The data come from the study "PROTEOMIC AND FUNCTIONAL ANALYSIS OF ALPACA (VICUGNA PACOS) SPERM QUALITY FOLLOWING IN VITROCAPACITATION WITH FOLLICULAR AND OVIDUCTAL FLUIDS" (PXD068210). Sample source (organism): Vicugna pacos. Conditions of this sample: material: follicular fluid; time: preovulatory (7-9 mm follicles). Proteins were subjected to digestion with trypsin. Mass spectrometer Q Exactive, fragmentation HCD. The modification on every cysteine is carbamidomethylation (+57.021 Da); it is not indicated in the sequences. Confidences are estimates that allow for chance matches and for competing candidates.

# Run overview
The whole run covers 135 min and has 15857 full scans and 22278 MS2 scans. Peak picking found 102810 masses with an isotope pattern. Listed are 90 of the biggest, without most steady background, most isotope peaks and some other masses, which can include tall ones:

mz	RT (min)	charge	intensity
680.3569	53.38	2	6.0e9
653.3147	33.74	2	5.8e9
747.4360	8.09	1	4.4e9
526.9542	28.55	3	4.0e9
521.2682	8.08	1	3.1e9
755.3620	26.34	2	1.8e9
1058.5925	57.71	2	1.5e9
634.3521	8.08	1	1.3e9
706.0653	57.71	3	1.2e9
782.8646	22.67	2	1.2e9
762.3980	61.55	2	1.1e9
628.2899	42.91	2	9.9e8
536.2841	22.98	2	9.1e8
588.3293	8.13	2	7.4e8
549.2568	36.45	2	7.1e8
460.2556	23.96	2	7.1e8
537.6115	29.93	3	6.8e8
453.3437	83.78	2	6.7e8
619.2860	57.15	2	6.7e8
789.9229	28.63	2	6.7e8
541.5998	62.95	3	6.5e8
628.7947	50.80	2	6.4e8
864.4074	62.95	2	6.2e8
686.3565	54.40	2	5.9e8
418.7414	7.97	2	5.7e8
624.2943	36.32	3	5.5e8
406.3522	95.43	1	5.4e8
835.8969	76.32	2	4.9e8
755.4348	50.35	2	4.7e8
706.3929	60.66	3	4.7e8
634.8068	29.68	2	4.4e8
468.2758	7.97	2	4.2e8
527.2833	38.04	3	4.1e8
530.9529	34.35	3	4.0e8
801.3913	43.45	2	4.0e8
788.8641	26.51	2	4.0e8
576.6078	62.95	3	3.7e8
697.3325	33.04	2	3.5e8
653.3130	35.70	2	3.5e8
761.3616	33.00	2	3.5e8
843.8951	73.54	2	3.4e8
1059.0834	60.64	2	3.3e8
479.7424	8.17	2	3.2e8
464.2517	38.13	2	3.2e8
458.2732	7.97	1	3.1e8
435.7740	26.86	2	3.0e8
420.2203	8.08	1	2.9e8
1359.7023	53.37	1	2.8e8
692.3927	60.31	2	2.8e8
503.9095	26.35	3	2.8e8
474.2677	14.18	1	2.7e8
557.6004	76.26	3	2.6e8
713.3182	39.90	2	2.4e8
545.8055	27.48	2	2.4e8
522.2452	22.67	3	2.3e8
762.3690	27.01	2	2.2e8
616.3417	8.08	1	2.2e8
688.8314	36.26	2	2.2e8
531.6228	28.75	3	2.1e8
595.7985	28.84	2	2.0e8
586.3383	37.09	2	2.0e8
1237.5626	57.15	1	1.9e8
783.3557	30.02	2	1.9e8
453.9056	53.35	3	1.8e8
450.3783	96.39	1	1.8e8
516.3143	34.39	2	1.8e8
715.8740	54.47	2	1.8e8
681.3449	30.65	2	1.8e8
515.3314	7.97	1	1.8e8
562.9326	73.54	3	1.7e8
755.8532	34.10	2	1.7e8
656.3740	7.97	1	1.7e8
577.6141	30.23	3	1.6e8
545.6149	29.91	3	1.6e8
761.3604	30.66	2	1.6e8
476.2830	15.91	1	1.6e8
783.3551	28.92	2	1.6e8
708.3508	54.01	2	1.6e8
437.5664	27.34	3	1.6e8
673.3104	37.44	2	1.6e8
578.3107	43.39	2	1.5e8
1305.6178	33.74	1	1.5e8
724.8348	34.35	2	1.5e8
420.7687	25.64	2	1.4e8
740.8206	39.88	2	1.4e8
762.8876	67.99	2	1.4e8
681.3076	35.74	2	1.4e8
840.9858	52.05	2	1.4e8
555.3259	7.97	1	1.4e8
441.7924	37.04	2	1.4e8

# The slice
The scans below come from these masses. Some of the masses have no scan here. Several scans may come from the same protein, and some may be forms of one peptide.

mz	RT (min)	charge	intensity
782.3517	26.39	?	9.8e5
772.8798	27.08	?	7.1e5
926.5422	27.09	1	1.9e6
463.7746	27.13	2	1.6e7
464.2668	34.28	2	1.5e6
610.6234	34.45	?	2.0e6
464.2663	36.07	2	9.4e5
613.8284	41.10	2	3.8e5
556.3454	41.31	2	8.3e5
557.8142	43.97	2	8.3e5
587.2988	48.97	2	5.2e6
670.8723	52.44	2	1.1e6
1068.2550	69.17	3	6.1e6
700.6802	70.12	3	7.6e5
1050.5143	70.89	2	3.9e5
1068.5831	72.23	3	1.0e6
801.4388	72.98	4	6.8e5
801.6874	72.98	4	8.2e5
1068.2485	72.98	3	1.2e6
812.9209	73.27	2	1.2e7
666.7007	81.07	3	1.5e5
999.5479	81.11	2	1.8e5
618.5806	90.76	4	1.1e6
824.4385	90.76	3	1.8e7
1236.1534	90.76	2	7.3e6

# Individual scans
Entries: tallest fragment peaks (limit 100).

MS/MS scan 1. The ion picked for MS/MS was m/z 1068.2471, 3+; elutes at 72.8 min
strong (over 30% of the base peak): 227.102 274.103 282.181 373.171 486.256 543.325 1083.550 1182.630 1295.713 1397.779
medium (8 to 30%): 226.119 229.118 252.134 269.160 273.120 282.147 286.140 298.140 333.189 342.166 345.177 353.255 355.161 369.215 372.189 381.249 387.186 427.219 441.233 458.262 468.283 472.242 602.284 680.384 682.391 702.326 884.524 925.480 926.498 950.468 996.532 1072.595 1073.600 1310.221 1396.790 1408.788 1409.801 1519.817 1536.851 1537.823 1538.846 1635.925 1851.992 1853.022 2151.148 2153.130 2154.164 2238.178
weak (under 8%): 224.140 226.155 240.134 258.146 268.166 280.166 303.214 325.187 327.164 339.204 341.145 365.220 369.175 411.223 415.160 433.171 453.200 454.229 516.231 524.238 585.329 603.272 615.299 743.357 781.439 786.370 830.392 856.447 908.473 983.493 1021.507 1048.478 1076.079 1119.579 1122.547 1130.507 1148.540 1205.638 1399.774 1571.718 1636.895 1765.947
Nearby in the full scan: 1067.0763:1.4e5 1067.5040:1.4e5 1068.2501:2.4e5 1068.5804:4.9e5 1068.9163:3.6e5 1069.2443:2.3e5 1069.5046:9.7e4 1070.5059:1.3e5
Top candidate: SGQ[+0.9840]VIVPIAVSPTTSEVQLLVSAGSTHPITGR
Posterior probability: 95%
Source protein: Complement C4-A (C4A, A0ABM5BYE7)
What each peak is: int Q[+0.9840]V (229.12), int AVS-H2O (240.13), int AVS (258.15), b3 (274.10), int PIA (282.18), int GQ[+0.9840]V (286.14), y3 (333.19), a4 (345.18), b4-H2O (355.16), int PITG (369.22), b4 (373.17), int VPIA (381.25), int SPTT (387.19), a5 (458.26), int PIAVS (468.28), b5 (486.26), int PTTSE (516.23), y5 (543.33), b6 (585.33), int PTTSEV (615.30), y6 (680.38), y7 (781.44), y9-NH3 (908.47), y9 (925.48), y18²⁺ (926.50), y10 (996.53), y21²⁺ (1076.08), y11 (1083.55), y22²⁺ (1119.58), y12 (1182.63), y13 (1295.71), y14 (1408.79), y14 iso1 (1409.80), y15-NH3 (1519.82), y15 (1536.85), y16 (1635.93), y18 (1851.99), y21 (2151.15), y22 (2238.18)

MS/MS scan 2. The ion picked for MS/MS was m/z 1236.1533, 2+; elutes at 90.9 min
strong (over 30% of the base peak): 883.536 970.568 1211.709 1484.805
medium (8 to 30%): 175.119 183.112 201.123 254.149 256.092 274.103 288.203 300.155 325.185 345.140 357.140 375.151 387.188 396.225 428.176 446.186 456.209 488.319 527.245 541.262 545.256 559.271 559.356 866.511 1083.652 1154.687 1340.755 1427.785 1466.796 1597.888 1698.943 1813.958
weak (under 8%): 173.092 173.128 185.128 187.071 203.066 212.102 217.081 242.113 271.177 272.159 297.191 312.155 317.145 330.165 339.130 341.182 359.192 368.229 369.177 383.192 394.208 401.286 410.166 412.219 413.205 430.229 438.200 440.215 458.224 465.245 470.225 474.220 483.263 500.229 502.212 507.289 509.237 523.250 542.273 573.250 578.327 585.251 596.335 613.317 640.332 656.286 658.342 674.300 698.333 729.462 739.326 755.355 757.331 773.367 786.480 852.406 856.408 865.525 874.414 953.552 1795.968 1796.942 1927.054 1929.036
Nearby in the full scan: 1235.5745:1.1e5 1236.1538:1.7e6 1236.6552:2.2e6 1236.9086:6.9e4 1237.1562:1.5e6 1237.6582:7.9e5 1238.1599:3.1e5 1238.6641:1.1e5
Top candidate: VTASDALDTLGSEGALSPGGLASLLR
Posterior probability: 99%
Source protein: Complement C4-A (C4A, A0ABM5BYE7)
What each peak is: int TA (173.09), a2 (173.13), y1 (175.12), b2-H2O (183.11), int AL (185.13), int DA (187.07), b2 (201.12), int SD (203.07), int PGG (212.10), int DT (217.08), int SPG (242.11), b3-H2O (254.15), int ASD-H2O (256.09), y2-NH3 (271.18), b3 (272.16), int ASD (274.10), y2 (288.20), int DAL (300.16), int LDT-H2O (312.16), int PGGL (325.19), int LDT (330.17), b4-H2O (341.18), int ASDA (345.14), b4 (359.19), int TASD (375.15), int SDAL (387.19), int PGGLA (396.23), y3 (401.29), b5-H2O (456.21), b5 (474.22), y4 (488.32), b6-H2O (527.25), b6 (545.26), y5 (559.36), b7-H2O (640.33), b7 (658.34), y7 (729.46), b8-H2O (755.36), b8 (773.37), y8 (786.48), b9-H2O (856.41), y9-H2O (865.53), y9-NH3 (866.51), b9 (874.41), y9 (883.54), y10 (970.57), y11 (1083.65), y12 (1154.69), y13 (1211.71), y14 (1340.76), y15 (1427.79), y16-H2O (1466.80), y16 (1484.81), y17 (1597.89), y18 (1698.94), y19-H2O (1795.97), y19-NH3 (1796.94), y19 (1813.96), y20 (1927.05)

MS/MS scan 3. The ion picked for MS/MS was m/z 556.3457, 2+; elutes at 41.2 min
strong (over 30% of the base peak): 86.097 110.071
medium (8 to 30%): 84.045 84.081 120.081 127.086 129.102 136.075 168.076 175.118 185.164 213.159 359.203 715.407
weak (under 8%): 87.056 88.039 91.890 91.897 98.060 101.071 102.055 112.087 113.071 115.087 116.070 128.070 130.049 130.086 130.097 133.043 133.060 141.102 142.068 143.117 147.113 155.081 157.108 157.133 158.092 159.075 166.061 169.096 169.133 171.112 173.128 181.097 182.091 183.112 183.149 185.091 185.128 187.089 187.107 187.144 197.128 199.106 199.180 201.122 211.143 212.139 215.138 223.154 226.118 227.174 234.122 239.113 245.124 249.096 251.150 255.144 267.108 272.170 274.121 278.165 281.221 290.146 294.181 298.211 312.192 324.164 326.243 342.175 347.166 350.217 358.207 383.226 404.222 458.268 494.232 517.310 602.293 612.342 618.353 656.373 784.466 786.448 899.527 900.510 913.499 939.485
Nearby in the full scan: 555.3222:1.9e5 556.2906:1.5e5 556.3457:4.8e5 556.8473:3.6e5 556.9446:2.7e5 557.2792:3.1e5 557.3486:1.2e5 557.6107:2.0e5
Top candidate: VLLAPTLAASR
Posterior probability: 99%
Source protein: Complement C4-A (C4A, A0ABM5BYE7)
What each peak is: imm. L/I (86.10), imm. R-NH3 (112.09), y1-H2O (157.11), y1-NH3 (158.09), y1 (175.12), a2 (185.16), b2 (213.16), y2-NH3 (245.12), int PTL-H2O (294.18), int LLA (298.21), int PTL (312.19), b3 (326.24), y7²⁺ (358.21), int LAPT (383.23), y4 (404.22), y5 (517.31), y6 (618.35), y7 (715.41), y8 (786.45), y9 (899.53)

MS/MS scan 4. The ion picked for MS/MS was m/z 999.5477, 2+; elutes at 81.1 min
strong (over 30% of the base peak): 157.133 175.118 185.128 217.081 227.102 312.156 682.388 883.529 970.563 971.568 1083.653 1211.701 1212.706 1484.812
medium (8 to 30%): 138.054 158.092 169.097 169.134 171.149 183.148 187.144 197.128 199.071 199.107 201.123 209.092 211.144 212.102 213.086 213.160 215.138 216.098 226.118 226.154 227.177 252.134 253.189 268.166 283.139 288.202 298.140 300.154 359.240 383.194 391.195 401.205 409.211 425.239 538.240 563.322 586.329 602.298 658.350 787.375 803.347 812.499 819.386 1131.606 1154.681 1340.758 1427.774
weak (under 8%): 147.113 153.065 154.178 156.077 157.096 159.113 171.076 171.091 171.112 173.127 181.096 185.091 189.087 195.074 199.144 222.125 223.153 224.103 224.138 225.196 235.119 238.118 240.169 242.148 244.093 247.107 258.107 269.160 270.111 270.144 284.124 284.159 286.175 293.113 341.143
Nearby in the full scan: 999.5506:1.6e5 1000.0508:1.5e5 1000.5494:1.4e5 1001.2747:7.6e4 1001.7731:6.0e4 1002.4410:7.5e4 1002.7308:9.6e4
Relative to scan 2, this peptide measures about 473.21 Da lighter. The peaks in common include that scan's y9, y10, y11, y12, y13, y14, y15 and y16. Moved by the same mass: that scan's b7 to 185.13 (b2 here), b8 to 300.15 (b3 here), b9 to 401.21 (b4 here).
Top candidate: ALDTLGSEGALSPGGLASLLR
Posterior probability: 99%
Source protein: Complement C4-A (C4A, A0ABM5BYE7)
What each peak is: a2 (157.13), y1-NH3 (158.09), y1 (175.12), b2 (185.13), int PGG (212.10), int GAL (242.15), int EGA (258.11), y2 (288.20), b3 (300.15), b4-H2O (383.19), b4 (401.21), b7 (658.35), b8 (787.38), y9 (883.53), y10 (970.56), y10 iso1 (971.57), y11 (1083.65), y12 (1154.68), y13 (1211.70), y13 iso1 (1212.71), y14 (1340.76), y15 (1427.77), y16 (1484.81)

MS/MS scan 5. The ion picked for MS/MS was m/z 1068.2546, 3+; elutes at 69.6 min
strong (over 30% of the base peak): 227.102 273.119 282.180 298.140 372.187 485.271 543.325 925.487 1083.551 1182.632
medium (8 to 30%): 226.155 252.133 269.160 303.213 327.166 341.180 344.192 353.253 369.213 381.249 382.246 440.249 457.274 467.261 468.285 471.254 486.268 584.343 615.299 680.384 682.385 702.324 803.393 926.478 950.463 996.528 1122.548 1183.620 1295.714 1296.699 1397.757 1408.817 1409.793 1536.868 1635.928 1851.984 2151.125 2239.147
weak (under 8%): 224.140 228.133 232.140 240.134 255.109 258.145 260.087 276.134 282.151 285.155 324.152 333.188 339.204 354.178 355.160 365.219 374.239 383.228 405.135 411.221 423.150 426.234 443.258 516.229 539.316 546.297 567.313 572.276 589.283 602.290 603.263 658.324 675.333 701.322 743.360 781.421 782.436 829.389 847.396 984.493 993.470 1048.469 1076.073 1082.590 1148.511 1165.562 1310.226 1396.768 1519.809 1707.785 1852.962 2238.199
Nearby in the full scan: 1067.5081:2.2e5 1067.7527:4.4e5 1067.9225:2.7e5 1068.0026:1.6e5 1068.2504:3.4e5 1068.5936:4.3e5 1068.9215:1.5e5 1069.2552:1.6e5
Top candidate: SGQVIVPIAVSPTTSEVQLLVSAGSTHPITGR as its M+1 isotope
Posterior probability: 99%
Source protein: Complement C4-A (C4A, A0ABM5BYE7)
What each peak is: int QV (228.13), y2 (232.14), int AVS-H2O (240.13), b3-H2O (255.11), int AVS (258.15), b3 (273.12), int PIA (282.18), int GQV (285.16), y3 (333.19), a4 (344.19), b4-H2O (354.18), b4-NH3 (355.16), int PITG (369.21), b4 (372.19), int VPIA (381.25), a5 (457.27), b5-H2O (467.26), b5 (485.27), int PTTSE (516.23), y5 (543.33), b6-NH3 (567.31), b6 (584.34), int PTTSEV (615.30), y6 (680.38), y7 (781.42), y9 (925.49), y10 (996.53), y21²⁺ (1076.07), y11 (1083.55), y12 (1182.63), y13 (1295.71), y14 (1408.82), y15-NH3 (1519.81), y15 (1536.87), y16 (1635.93), y18 (1851.98), y21 (2151.13), y22 (2238.20)

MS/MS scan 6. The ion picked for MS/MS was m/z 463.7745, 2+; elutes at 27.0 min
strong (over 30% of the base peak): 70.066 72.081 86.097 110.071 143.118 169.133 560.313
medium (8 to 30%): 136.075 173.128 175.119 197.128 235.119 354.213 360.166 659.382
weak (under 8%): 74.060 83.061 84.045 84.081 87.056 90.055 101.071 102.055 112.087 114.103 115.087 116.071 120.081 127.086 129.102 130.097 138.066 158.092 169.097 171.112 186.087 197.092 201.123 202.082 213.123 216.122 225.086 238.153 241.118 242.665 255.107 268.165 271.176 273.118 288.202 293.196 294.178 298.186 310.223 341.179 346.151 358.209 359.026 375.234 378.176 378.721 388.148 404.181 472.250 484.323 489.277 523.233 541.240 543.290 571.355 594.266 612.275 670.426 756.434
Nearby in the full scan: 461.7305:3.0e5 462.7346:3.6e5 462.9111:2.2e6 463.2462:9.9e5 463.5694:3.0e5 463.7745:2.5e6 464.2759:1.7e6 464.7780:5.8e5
Top candidate: GLPVANSLR
Posterior probability: 99%
Source protein: Complement C4-A (C4A, A0ABM5BYE7)
What each peak is: imm. P (70.07), imm. V (72.08), imm. L/I (86.10), imm. N (87.06), imm. R-NH3 (112.09), a2 (143.12), y1-NH3 (158.09), int PV-CO (169.13), b2 (171.11), int SL-CO (173.13), y1 (175.12), int AN (186.09), int PV (197.13), int SL (201.12), int NS (202.08), int ANS-H2O (255.11), b3 (268.17), y2-NH3 (271.18), int ANS (273.12), y2 (288.20), y3-NH3 (358.21), y3 (375.23), y7²⁺ (378.72), y4-NH3 (472.25), y4 (489.28), y5-NH3 (543.29), y5 (560.31), y6 (659.38), y7 (756.43)

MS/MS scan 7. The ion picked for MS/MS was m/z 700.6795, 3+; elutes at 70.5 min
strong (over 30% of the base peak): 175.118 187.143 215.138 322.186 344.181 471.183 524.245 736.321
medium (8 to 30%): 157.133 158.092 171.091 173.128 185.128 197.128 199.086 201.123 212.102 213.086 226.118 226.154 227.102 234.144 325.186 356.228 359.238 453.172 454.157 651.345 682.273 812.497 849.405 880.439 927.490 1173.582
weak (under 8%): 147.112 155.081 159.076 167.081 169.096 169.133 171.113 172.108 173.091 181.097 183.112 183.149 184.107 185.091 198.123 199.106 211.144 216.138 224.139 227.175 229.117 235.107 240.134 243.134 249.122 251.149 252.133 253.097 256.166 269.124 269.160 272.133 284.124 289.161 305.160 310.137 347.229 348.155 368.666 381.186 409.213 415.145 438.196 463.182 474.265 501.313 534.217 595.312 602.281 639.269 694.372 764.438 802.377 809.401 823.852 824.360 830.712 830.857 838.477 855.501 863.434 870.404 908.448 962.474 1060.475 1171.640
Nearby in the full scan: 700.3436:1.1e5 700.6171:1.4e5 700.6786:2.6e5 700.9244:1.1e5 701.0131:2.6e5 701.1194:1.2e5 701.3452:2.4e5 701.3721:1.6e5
Top candidate: TLEIPGNSDPNIIPDSDFR
Posterior probability: 99%
Source protein: Complement C4-A (C4A, A0ABM5BYE7)
What each peak is: int PG (155.08), y1-NH3 (158.09), y1 (175.12), int IP-CO (183.15), int PN-CO (184.11), int DP-CO (185.09), a2 (187.14), b2-H2O (197.13), int IP (211.14), int PN (212.10), int DP (213.09), b2 (215.14), int II (227.18), int LE (243.13), int PGN (269.12), y2-NH3 (305.16), y2 (322.19), int PNI (325.19), b3 (344.18), y6²⁺ (368.67), int PDSD (415.15), int PGNSD (471.18), y4 (524.25), y5 (639.27), y6 (736.32), y7 (849.41), y16-NH3²⁺ (870.40), y10 (1173.58)

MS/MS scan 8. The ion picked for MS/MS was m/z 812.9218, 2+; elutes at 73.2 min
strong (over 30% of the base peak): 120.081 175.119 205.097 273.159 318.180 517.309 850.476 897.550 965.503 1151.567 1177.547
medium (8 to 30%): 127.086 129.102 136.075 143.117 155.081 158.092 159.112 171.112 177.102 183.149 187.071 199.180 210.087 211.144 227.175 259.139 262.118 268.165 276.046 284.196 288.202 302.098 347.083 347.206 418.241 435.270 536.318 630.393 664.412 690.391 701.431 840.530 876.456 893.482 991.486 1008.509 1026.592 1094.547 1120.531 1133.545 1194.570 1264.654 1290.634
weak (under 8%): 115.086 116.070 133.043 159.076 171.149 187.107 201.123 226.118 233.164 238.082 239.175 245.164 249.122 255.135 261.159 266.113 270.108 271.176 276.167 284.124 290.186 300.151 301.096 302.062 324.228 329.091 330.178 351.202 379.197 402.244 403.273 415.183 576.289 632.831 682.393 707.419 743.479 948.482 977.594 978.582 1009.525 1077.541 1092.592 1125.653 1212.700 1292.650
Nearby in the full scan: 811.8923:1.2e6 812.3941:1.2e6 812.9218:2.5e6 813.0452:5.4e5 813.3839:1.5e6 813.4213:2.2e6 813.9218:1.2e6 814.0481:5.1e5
Top candidate: unidentified

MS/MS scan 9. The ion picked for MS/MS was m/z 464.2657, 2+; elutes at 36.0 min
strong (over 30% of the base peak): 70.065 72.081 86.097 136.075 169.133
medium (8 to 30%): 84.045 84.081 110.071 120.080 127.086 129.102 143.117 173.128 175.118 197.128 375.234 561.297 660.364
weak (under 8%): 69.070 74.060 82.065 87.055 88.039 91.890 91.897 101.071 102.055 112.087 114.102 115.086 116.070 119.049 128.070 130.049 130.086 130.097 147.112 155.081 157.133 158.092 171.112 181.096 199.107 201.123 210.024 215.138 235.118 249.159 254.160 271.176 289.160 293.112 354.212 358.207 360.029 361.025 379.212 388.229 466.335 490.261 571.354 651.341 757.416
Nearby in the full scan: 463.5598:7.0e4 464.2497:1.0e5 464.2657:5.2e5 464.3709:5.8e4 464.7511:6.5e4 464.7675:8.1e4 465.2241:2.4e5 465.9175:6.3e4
Relative to scan 6, this peptide measures about 0.98 Da heavier. Recurring here: scan 6's b2, y1 and y3. Moved by the same mass, divided by the ion's charge: that scan's y4 to 490.26, y5 to 561.30, y6 to 660.36, y7 to 757.42, y7²⁺ to 379.21.
Top candidate: GLPVAN[+0.9840]SLR
Posterior probability: 99%
Source protein: Complement C4-A (C4A, A0ABM5BYE7)
What each peak is: imm. P (70.07), imm. V (72.08), imm. L/I (86.10), imm. R-NH3 (112.09), a2 (143.12), y1-NH3 (158.09), int PV-CO (169.13), b2 (171.11), int SL-CO (173.13), y1 (175.12), int PV (197.13), int SL (201.12), y2-NH3 (271.18), y3-NH3 (358.21), y3 (375.23), y7²⁺ (379.21), y4 (490.26), y5 (561.30), y6 (660.36), y7 (757.42)

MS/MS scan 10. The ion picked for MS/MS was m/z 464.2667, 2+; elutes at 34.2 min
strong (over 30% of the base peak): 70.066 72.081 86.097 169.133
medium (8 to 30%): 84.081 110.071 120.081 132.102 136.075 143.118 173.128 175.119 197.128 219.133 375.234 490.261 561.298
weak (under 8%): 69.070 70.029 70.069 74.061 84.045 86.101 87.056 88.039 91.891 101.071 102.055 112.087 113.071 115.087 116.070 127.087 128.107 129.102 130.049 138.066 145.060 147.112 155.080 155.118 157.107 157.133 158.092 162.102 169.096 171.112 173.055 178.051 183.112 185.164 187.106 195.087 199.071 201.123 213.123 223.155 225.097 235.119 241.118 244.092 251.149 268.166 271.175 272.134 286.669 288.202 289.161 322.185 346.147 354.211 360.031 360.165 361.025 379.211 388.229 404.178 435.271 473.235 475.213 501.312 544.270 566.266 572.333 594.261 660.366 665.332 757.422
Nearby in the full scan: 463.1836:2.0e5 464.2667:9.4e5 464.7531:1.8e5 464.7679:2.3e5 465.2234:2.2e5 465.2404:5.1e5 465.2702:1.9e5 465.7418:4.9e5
Same precursor as scan 9, but 2 min earlier. Recurring here: scan 9's b2, y1, y3, y4, y5, y6, y7 and y7²⁺.
Top candidate: GLPVAN[+0.9840]SLR
Posterior probability: 99%
Source protein: Complement C4-A (C4A, A0ABM5BYE7)
What each peak is: imm. P (70.07), imm. V (72.08), imm. L/I (86.10), imm. R-NH3 (112.09), a2 (143.12), y1-H2O (157.11), y1-NH3 (158.09), int PV-CO (169.13), b2 (171.11), int SL-CO (173.13), y1 (175.12), int SL-H2O (183.11), int PV (197.13), int SL (201.12), b3 (268.17), y2-NH3 (271.18), y2 (288.20), y3 (375.23), y7²⁺ (379.21), y4-NH3 (473.24), y4 (490.26), y5-NH3 (544.27), y5 (561.30), y6 (660.37), y7 (757.42)

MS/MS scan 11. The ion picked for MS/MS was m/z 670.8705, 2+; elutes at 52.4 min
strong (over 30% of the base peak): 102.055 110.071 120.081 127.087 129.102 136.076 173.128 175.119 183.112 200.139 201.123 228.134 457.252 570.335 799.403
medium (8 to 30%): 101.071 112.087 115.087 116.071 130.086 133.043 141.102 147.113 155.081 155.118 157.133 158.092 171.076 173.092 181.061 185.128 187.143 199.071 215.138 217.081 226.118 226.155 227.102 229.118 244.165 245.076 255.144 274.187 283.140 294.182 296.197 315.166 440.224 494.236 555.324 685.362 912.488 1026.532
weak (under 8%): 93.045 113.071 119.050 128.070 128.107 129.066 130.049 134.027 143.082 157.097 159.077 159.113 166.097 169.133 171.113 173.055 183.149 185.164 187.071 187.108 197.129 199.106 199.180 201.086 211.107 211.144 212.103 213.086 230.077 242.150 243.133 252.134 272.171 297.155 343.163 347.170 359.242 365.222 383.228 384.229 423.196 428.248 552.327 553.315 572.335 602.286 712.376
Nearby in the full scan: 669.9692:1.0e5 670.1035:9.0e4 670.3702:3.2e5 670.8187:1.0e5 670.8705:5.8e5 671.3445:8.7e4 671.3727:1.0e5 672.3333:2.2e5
Top candidate: LSININDLPGQR as its M+1 isotope
Posterior probability: 99%
Source protein: Complement C4-A (C4A, A0ABM5BYE7)
What each peak is: imm. Q (101.07), imm. R-NH3 (112.09), y1-NH3 (158.09), a2 (173.13), y1 (175.12), b2-H2O (183.11), b2 (201.12), int PGQ (283.14), b3-H2O (296.20), int SIN-H2O (297.16), int SIN (315.17), int IND (343.16), b4 (428.25), y4-NH3 (440.22), y4 (457.25), y5 (570.34), y6 (685.36), y7 (799.40), y8 (912.49), y9 (1026.53)

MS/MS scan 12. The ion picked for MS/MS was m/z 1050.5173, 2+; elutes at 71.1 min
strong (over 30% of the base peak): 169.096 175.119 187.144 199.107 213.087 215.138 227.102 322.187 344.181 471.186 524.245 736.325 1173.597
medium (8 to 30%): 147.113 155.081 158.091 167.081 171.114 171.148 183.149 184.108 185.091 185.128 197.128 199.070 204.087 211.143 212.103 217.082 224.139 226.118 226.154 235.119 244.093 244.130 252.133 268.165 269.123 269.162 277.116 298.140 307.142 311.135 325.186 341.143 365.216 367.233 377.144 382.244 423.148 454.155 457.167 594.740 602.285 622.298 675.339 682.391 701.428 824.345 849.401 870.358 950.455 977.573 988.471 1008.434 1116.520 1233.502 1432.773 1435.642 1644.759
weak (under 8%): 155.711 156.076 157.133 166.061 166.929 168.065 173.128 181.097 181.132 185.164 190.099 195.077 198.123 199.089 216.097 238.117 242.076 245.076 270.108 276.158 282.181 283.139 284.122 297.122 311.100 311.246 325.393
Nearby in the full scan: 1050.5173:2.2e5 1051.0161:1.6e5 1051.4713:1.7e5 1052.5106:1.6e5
The same neutral mass as scan 7, in a different charge state. Recurring here: scan 7's b2, b3, y1, y2, y4, y6, y7 and y10.
Top candidate: TLEIPGNSDPNIIPDSDFR
Posterior probability: 90%
Source protein: Complement C4-A (C4A, A0ABM5BYE7)
What each peak is: y1-NH3 (158.09), y1 (175.12), a2 (187.14), b2-H2O (197.13), b2 (215.14), int IPG (268.17), int PGN (269.12), y2 (322.19), int PNI (325.19), b3 (344.18), int PGNSD (471.19), y4 (524.25), y6 (736.33), y7 (849.40), y10 (1173.60)

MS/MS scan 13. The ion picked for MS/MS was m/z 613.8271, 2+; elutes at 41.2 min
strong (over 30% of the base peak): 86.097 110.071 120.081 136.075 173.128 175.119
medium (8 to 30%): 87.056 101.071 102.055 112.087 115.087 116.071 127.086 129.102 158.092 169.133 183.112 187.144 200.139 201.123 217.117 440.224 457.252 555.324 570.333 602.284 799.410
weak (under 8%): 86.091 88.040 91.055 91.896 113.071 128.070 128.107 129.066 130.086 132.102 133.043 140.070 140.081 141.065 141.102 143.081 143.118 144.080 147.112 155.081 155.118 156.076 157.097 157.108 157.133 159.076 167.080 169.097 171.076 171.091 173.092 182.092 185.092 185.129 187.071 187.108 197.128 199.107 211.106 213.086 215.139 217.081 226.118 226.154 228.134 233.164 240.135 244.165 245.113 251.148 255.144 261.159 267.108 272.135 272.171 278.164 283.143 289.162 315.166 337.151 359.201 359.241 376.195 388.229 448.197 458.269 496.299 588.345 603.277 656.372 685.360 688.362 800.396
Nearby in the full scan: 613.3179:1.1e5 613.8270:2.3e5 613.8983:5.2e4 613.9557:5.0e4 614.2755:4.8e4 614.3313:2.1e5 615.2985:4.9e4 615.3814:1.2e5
Top candidate: SININDLPGQR
Posterior probability: 99%
Source protein: Complement C4-A (C4A, A0ABM5BYE7)
What each peak is: imm. L/I (86.10), imm. N (87.06), imm. D (88.04), imm. Q (101.07), imm. R-NH3 (112.09), y1-H2O (157.11), y1-NH3 (158.09), a2 (173.13), y1 (175.12), b2-H2O (183.11), b2 (201.12), b3 (315.17), y4-NH3 (440.22), y4 (457.25), y5 (570.33), y6 (685.36), y7 (799.41)

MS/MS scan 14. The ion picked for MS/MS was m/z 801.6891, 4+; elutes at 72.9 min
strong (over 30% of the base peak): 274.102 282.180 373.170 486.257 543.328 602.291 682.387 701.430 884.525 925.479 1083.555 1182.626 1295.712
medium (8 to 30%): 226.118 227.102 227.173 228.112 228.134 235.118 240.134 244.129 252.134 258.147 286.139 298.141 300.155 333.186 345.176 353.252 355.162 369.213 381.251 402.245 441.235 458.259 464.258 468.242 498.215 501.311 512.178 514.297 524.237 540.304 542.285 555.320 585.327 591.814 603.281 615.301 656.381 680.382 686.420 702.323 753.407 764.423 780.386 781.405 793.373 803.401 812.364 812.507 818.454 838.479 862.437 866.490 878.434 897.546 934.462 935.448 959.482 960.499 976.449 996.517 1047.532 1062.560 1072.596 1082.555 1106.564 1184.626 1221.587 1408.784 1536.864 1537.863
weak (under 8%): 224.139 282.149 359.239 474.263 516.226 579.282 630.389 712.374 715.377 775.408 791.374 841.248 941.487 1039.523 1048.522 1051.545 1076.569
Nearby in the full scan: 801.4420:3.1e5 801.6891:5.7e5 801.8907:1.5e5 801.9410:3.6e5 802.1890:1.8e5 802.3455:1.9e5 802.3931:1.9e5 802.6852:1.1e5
Top candidate: SGQ[+0.9840]VIVPIAVSPTTSEVQLLVSAGSTHPITGR as its M+1 isotope
Posterior probability: 90%
Source protein: Complement C4-A (C4A, A0ABM5BYE7)
What each peak is: b3 (274.10), int PIA (282.18), int GQ[+0.9840]V (286.14), int PTT (300.16), y3 (333.19), a4 (345.18), b4-H2O (355.16), int PITG (369.21), b4 (373.17), int VPIA (381.25), a5 (458.26), b5-H2O (468.24), b5 (486.26), int PTTSE (516.23), y11²⁺ (542.29), y5 (543.33), b6 (585.33), y12²⁺ (591.81), int PTTSEV (615.30), y6 (680.38), b7 (682.39), y16²⁺ (818.45), b9 (866.49), y9 (925.48), y10 (996.52), y11 (1083.56), y12 (1182.63), y13 (1295.71), y14 (1408.78), y15 (1536.86), y15 iso1 (1537.86)

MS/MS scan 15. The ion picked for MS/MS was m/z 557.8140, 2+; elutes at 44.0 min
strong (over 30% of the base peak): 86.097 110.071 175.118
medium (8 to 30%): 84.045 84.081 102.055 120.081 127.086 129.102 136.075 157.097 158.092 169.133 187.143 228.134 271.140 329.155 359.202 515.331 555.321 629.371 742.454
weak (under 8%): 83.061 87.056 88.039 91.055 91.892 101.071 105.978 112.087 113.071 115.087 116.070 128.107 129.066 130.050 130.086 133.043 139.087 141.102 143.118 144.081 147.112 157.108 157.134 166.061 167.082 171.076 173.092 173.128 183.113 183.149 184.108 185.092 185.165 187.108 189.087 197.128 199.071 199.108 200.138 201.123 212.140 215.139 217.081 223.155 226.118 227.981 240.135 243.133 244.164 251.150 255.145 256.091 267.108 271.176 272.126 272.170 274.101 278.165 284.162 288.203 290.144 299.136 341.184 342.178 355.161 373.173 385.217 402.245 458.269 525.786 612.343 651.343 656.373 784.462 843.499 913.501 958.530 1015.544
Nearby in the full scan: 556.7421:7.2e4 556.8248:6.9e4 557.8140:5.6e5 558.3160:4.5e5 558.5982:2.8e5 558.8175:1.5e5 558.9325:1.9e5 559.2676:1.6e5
Top candidate: VGDTINLNLR
Posterior probability: 99%
Source protein: Complement C4-A (C4A, A0ABM5BYE7)
What each peak is: imm. L/I (86.10), imm. N (87.06), imm. D (88.04), imm. R-NH3 (112.09), a2 (129.10), b2-H2O (139.09), b2 (157.10), y1-H2O (157.11), y1-NH3 (158.09), y1 (175.12), int GDT-H2O (256.09), y2-NH3 (271.18), b3 (272.13), int GDT (274.10), y2 (288.20), int NLN (342.18), b4-H2O (355.16), b4 (373.17), y3-NH3 (385.22), y3 (402.25), y4 (515.33), y5-NH3 (612.34), y5 (629.37), y6 (742.45), y7 (843.50), y8 (958.53), y9 (1015.54)

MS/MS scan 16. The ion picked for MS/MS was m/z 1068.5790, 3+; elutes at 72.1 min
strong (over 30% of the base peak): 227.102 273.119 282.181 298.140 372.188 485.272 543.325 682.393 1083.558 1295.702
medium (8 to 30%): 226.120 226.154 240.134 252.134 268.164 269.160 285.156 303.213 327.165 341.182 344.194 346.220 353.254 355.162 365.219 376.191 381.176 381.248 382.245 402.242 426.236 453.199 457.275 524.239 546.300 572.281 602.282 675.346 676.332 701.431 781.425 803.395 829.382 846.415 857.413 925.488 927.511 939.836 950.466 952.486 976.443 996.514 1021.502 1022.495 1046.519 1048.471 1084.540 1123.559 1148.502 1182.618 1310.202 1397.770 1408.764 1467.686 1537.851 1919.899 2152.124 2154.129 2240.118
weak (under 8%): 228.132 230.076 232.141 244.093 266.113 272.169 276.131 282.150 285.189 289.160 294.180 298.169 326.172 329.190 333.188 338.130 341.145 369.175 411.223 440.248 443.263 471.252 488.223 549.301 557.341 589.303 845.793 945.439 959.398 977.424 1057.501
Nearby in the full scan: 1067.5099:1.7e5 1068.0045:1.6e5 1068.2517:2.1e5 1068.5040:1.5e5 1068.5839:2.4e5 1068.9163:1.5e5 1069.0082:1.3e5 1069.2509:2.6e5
Top candidate: SGQVIVPIAVSPTTSEVQ[+0.9840]LLVSAGSTHPITGR as its M+1 isotope
Posterior probability: 90%
Source protein: Complement C4-A (C4A, A0ABM5BYE7)
What each peak is: y2 (232.14), y5²⁺ (272.17), b3 (273.12), int PIA (282.18), int GQV (285.16), y3 (333.19), a4 (344.19), b4-NH3 (355.16), b4 (372.19), int VPIA (381.25), a5 (457.28), b5 (485.27), y5 (543.33), y7 (781.43), y9 (925.49), y10 (996.51), y11 (1083.56), y12 (1182.62), y13 (1295.70), y26²⁺ (1310.20), y14 (1408.76), y15 (1537.85), y21 (2152.12)

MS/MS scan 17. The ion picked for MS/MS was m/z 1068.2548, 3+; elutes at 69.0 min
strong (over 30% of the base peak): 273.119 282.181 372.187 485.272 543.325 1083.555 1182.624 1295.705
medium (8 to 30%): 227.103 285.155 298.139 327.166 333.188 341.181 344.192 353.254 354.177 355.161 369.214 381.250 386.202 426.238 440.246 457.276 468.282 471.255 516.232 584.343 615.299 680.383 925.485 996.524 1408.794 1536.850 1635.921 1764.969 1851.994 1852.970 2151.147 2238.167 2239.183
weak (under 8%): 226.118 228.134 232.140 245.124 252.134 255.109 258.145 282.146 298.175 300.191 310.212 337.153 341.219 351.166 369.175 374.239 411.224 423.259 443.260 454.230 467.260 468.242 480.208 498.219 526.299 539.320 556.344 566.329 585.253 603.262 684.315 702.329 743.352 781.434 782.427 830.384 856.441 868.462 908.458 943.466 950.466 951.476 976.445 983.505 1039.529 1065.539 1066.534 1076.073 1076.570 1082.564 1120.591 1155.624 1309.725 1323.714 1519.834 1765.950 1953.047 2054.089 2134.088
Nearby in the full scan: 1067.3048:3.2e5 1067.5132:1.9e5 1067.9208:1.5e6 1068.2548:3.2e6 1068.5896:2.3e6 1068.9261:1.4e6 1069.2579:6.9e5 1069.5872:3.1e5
Top candidate: SGQVIVPIAVSPTTSEVQLLVSAGSTHPITGR as its M+1 isotope
Posterior probability: 99%
Source protein: Complement C4-A (C4A, A0ABM5BYE7)
What each peak is: int QV (228.13), y2 (232.14), a3 (245.12), b3-H2O (255.11), int AVS (258.15), b3 (273.12), int PIA (282.18), int GQV (285.16), int LVS (300.19), int IVP (310.21), y3 (333.19), int QVI (341.22), a4 (344.19), b4-H2O (354.18), b4-NH3 (355.16), int PITG (369.21), b4 (372.19), int VPIA (381.25), a5 (457.28), b5-H2O (467.26), b5-NH3 (468.24), int PIAVS (468.28), b5 (485.27), int PTTSE (516.23), y5-NH3 (526.30), y5 (543.33), a6 (556.34), b6-H2O (566.33), b6 (584.34), int PTTSEV (615.30), y6 (680.38), y7 (781.43), y8 (868.46), y9-NH3 (908.46), y9 (925.49), y10 (996.52), y11-H2O (1065.54), y11-NH3 (1066.53), y21²⁺ (1076.07), y21²⁺ iso1 (1076.57), y11 (1083.56), y12 (1182.62), y13 (1295.71), y26²⁺ (1309.73), y14 (1408.79), y15-NH3 (1519.83), y15 (1536.85), y16 (1635.92), y17 (1764.97), y18 (1851.99), y19 (1953.05), y20 (2054.09), y21 (2151.15), y22 (2238.17), y22 iso1 (2239.18)

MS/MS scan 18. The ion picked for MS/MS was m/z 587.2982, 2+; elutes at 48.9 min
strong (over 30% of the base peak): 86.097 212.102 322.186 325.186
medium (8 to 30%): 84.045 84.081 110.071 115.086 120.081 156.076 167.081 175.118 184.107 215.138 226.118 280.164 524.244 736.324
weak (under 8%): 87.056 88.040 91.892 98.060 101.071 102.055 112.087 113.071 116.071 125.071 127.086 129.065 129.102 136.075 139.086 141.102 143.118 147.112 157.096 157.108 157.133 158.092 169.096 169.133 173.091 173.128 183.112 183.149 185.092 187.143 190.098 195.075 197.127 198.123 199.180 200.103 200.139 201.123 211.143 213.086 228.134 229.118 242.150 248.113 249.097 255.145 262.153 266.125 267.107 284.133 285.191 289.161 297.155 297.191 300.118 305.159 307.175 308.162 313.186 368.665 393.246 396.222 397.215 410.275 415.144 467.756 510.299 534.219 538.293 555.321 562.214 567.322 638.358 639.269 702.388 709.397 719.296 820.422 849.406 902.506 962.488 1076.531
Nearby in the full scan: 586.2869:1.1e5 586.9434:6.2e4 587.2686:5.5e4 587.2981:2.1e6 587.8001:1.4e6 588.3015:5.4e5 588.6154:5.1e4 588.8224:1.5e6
Compared with scan 7, this peptide measures about 926.43 Da lighter. Shared peaks include that scan's y1, y2, y4, y5, y6, y6²⁺ and y7.
Top candidate: PNIIPDSDFR
Posterior probability: 99%
Source protein: Complement C4-A (C4A, A0ABM5BYE7)
What each peak is: imm. L/I (86.10), imm. N (87.06), imm. D (88.04), imm. R-NH3 (112.09), imm. F (120.08), y1-H2O (157.11), y1-NH3 (158.09), y1 (175.12), int IP-CO (183.15), a2 (184.11), int PD-CO (185.09), b2-NH3 (195.08), int NI-CO (200.14), int IP (211.14), b2 (212.10), int PD (213.09), int NI (228.13), a3 (297.19), int PDS (300.12), y2-NH3 (305.16), b3-H2O (307.18), b3-NH3 (308.16), y2 (322.19), b3 (325.19), y6²⁺ (368.67), int PDSD (415.14), y4 (524.24), int PDSDF (562.21), y5 (639.27), y6-NH3 (719.30), y6 (736.32), y7 (849.41), y8 (962.49), y9 (1076.53)

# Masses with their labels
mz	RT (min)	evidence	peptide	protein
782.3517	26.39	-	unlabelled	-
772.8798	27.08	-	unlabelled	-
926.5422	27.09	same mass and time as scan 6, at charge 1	GLPVANSLR	C4A
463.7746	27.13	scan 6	GLPVANSLR	C4A
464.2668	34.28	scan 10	GLPVAN[+0.9840]SLR	C4A
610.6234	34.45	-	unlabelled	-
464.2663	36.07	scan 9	GLPVAN[+0.9840]SLR	C4A
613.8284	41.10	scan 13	SININDLPGQR	C4A
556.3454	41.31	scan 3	VLLAPTLAASR	C4A
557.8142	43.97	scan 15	VGDTINLNLR	C4A
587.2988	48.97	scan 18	PNIIPDSDFR	C4A
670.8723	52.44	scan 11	LSININDLPGQR as its M+1 isotope	C4A
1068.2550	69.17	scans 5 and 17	SGQVIVPIAVSPTTSEVQLLVSAGSTHPITGR as its M+1 isotope	C4A
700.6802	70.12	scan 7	TLEIPGNSDPNIIPDSDFR	C4A
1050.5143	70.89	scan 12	TLEIPGNSDPNIIPDSDFR	C4A
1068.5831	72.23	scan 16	SGQVIVPIAVSPTTSEVQ[+0.9840]LLVSAGSTHPITGR as its M+1 isotope	C4A
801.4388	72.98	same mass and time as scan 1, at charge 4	SGQ[+0.9840]VIVPIAVSPTTSEVQLLVSAGSTHPITGR	C4A
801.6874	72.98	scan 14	SGQ[+0.9840]VIVPIAVSPTTSEVQLLVSAGSTHPITGR as its M+1 isotope	C4A
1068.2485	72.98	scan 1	SGQ[+0.9840]VIVPIAVSPTTSEVQLLVSAGSTHPITGR	C4A
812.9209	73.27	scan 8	unlabelled	-
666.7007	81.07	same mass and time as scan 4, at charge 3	ALDTLGSEGALSPGGLASLLR	C4A
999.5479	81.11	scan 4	ALDTLGSEGALSPGGLASLLR	C4A
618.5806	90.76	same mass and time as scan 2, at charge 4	VTASDALDTLGSEGALSPGGLASLLR	C4A
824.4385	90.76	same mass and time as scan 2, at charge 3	VTASDALDTLGSEGALSPGGLASLLR	C4A
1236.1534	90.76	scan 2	VTASDALDTLGSEGALSPGGLASLLR	C4A

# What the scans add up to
- Scans 1, 2, 3, 4, 5, 6, 7, 9, 10, 11, 12, 13, 14, 15, 16, 17 and 18: 10 peptides of Complement C4-A (C4A, A0ABM5BYE7). These scans cover residues 326-337, 427-458, 484-493, 551-559, 957-975, 980-1005 and 1016-1026 of its 1743 residues.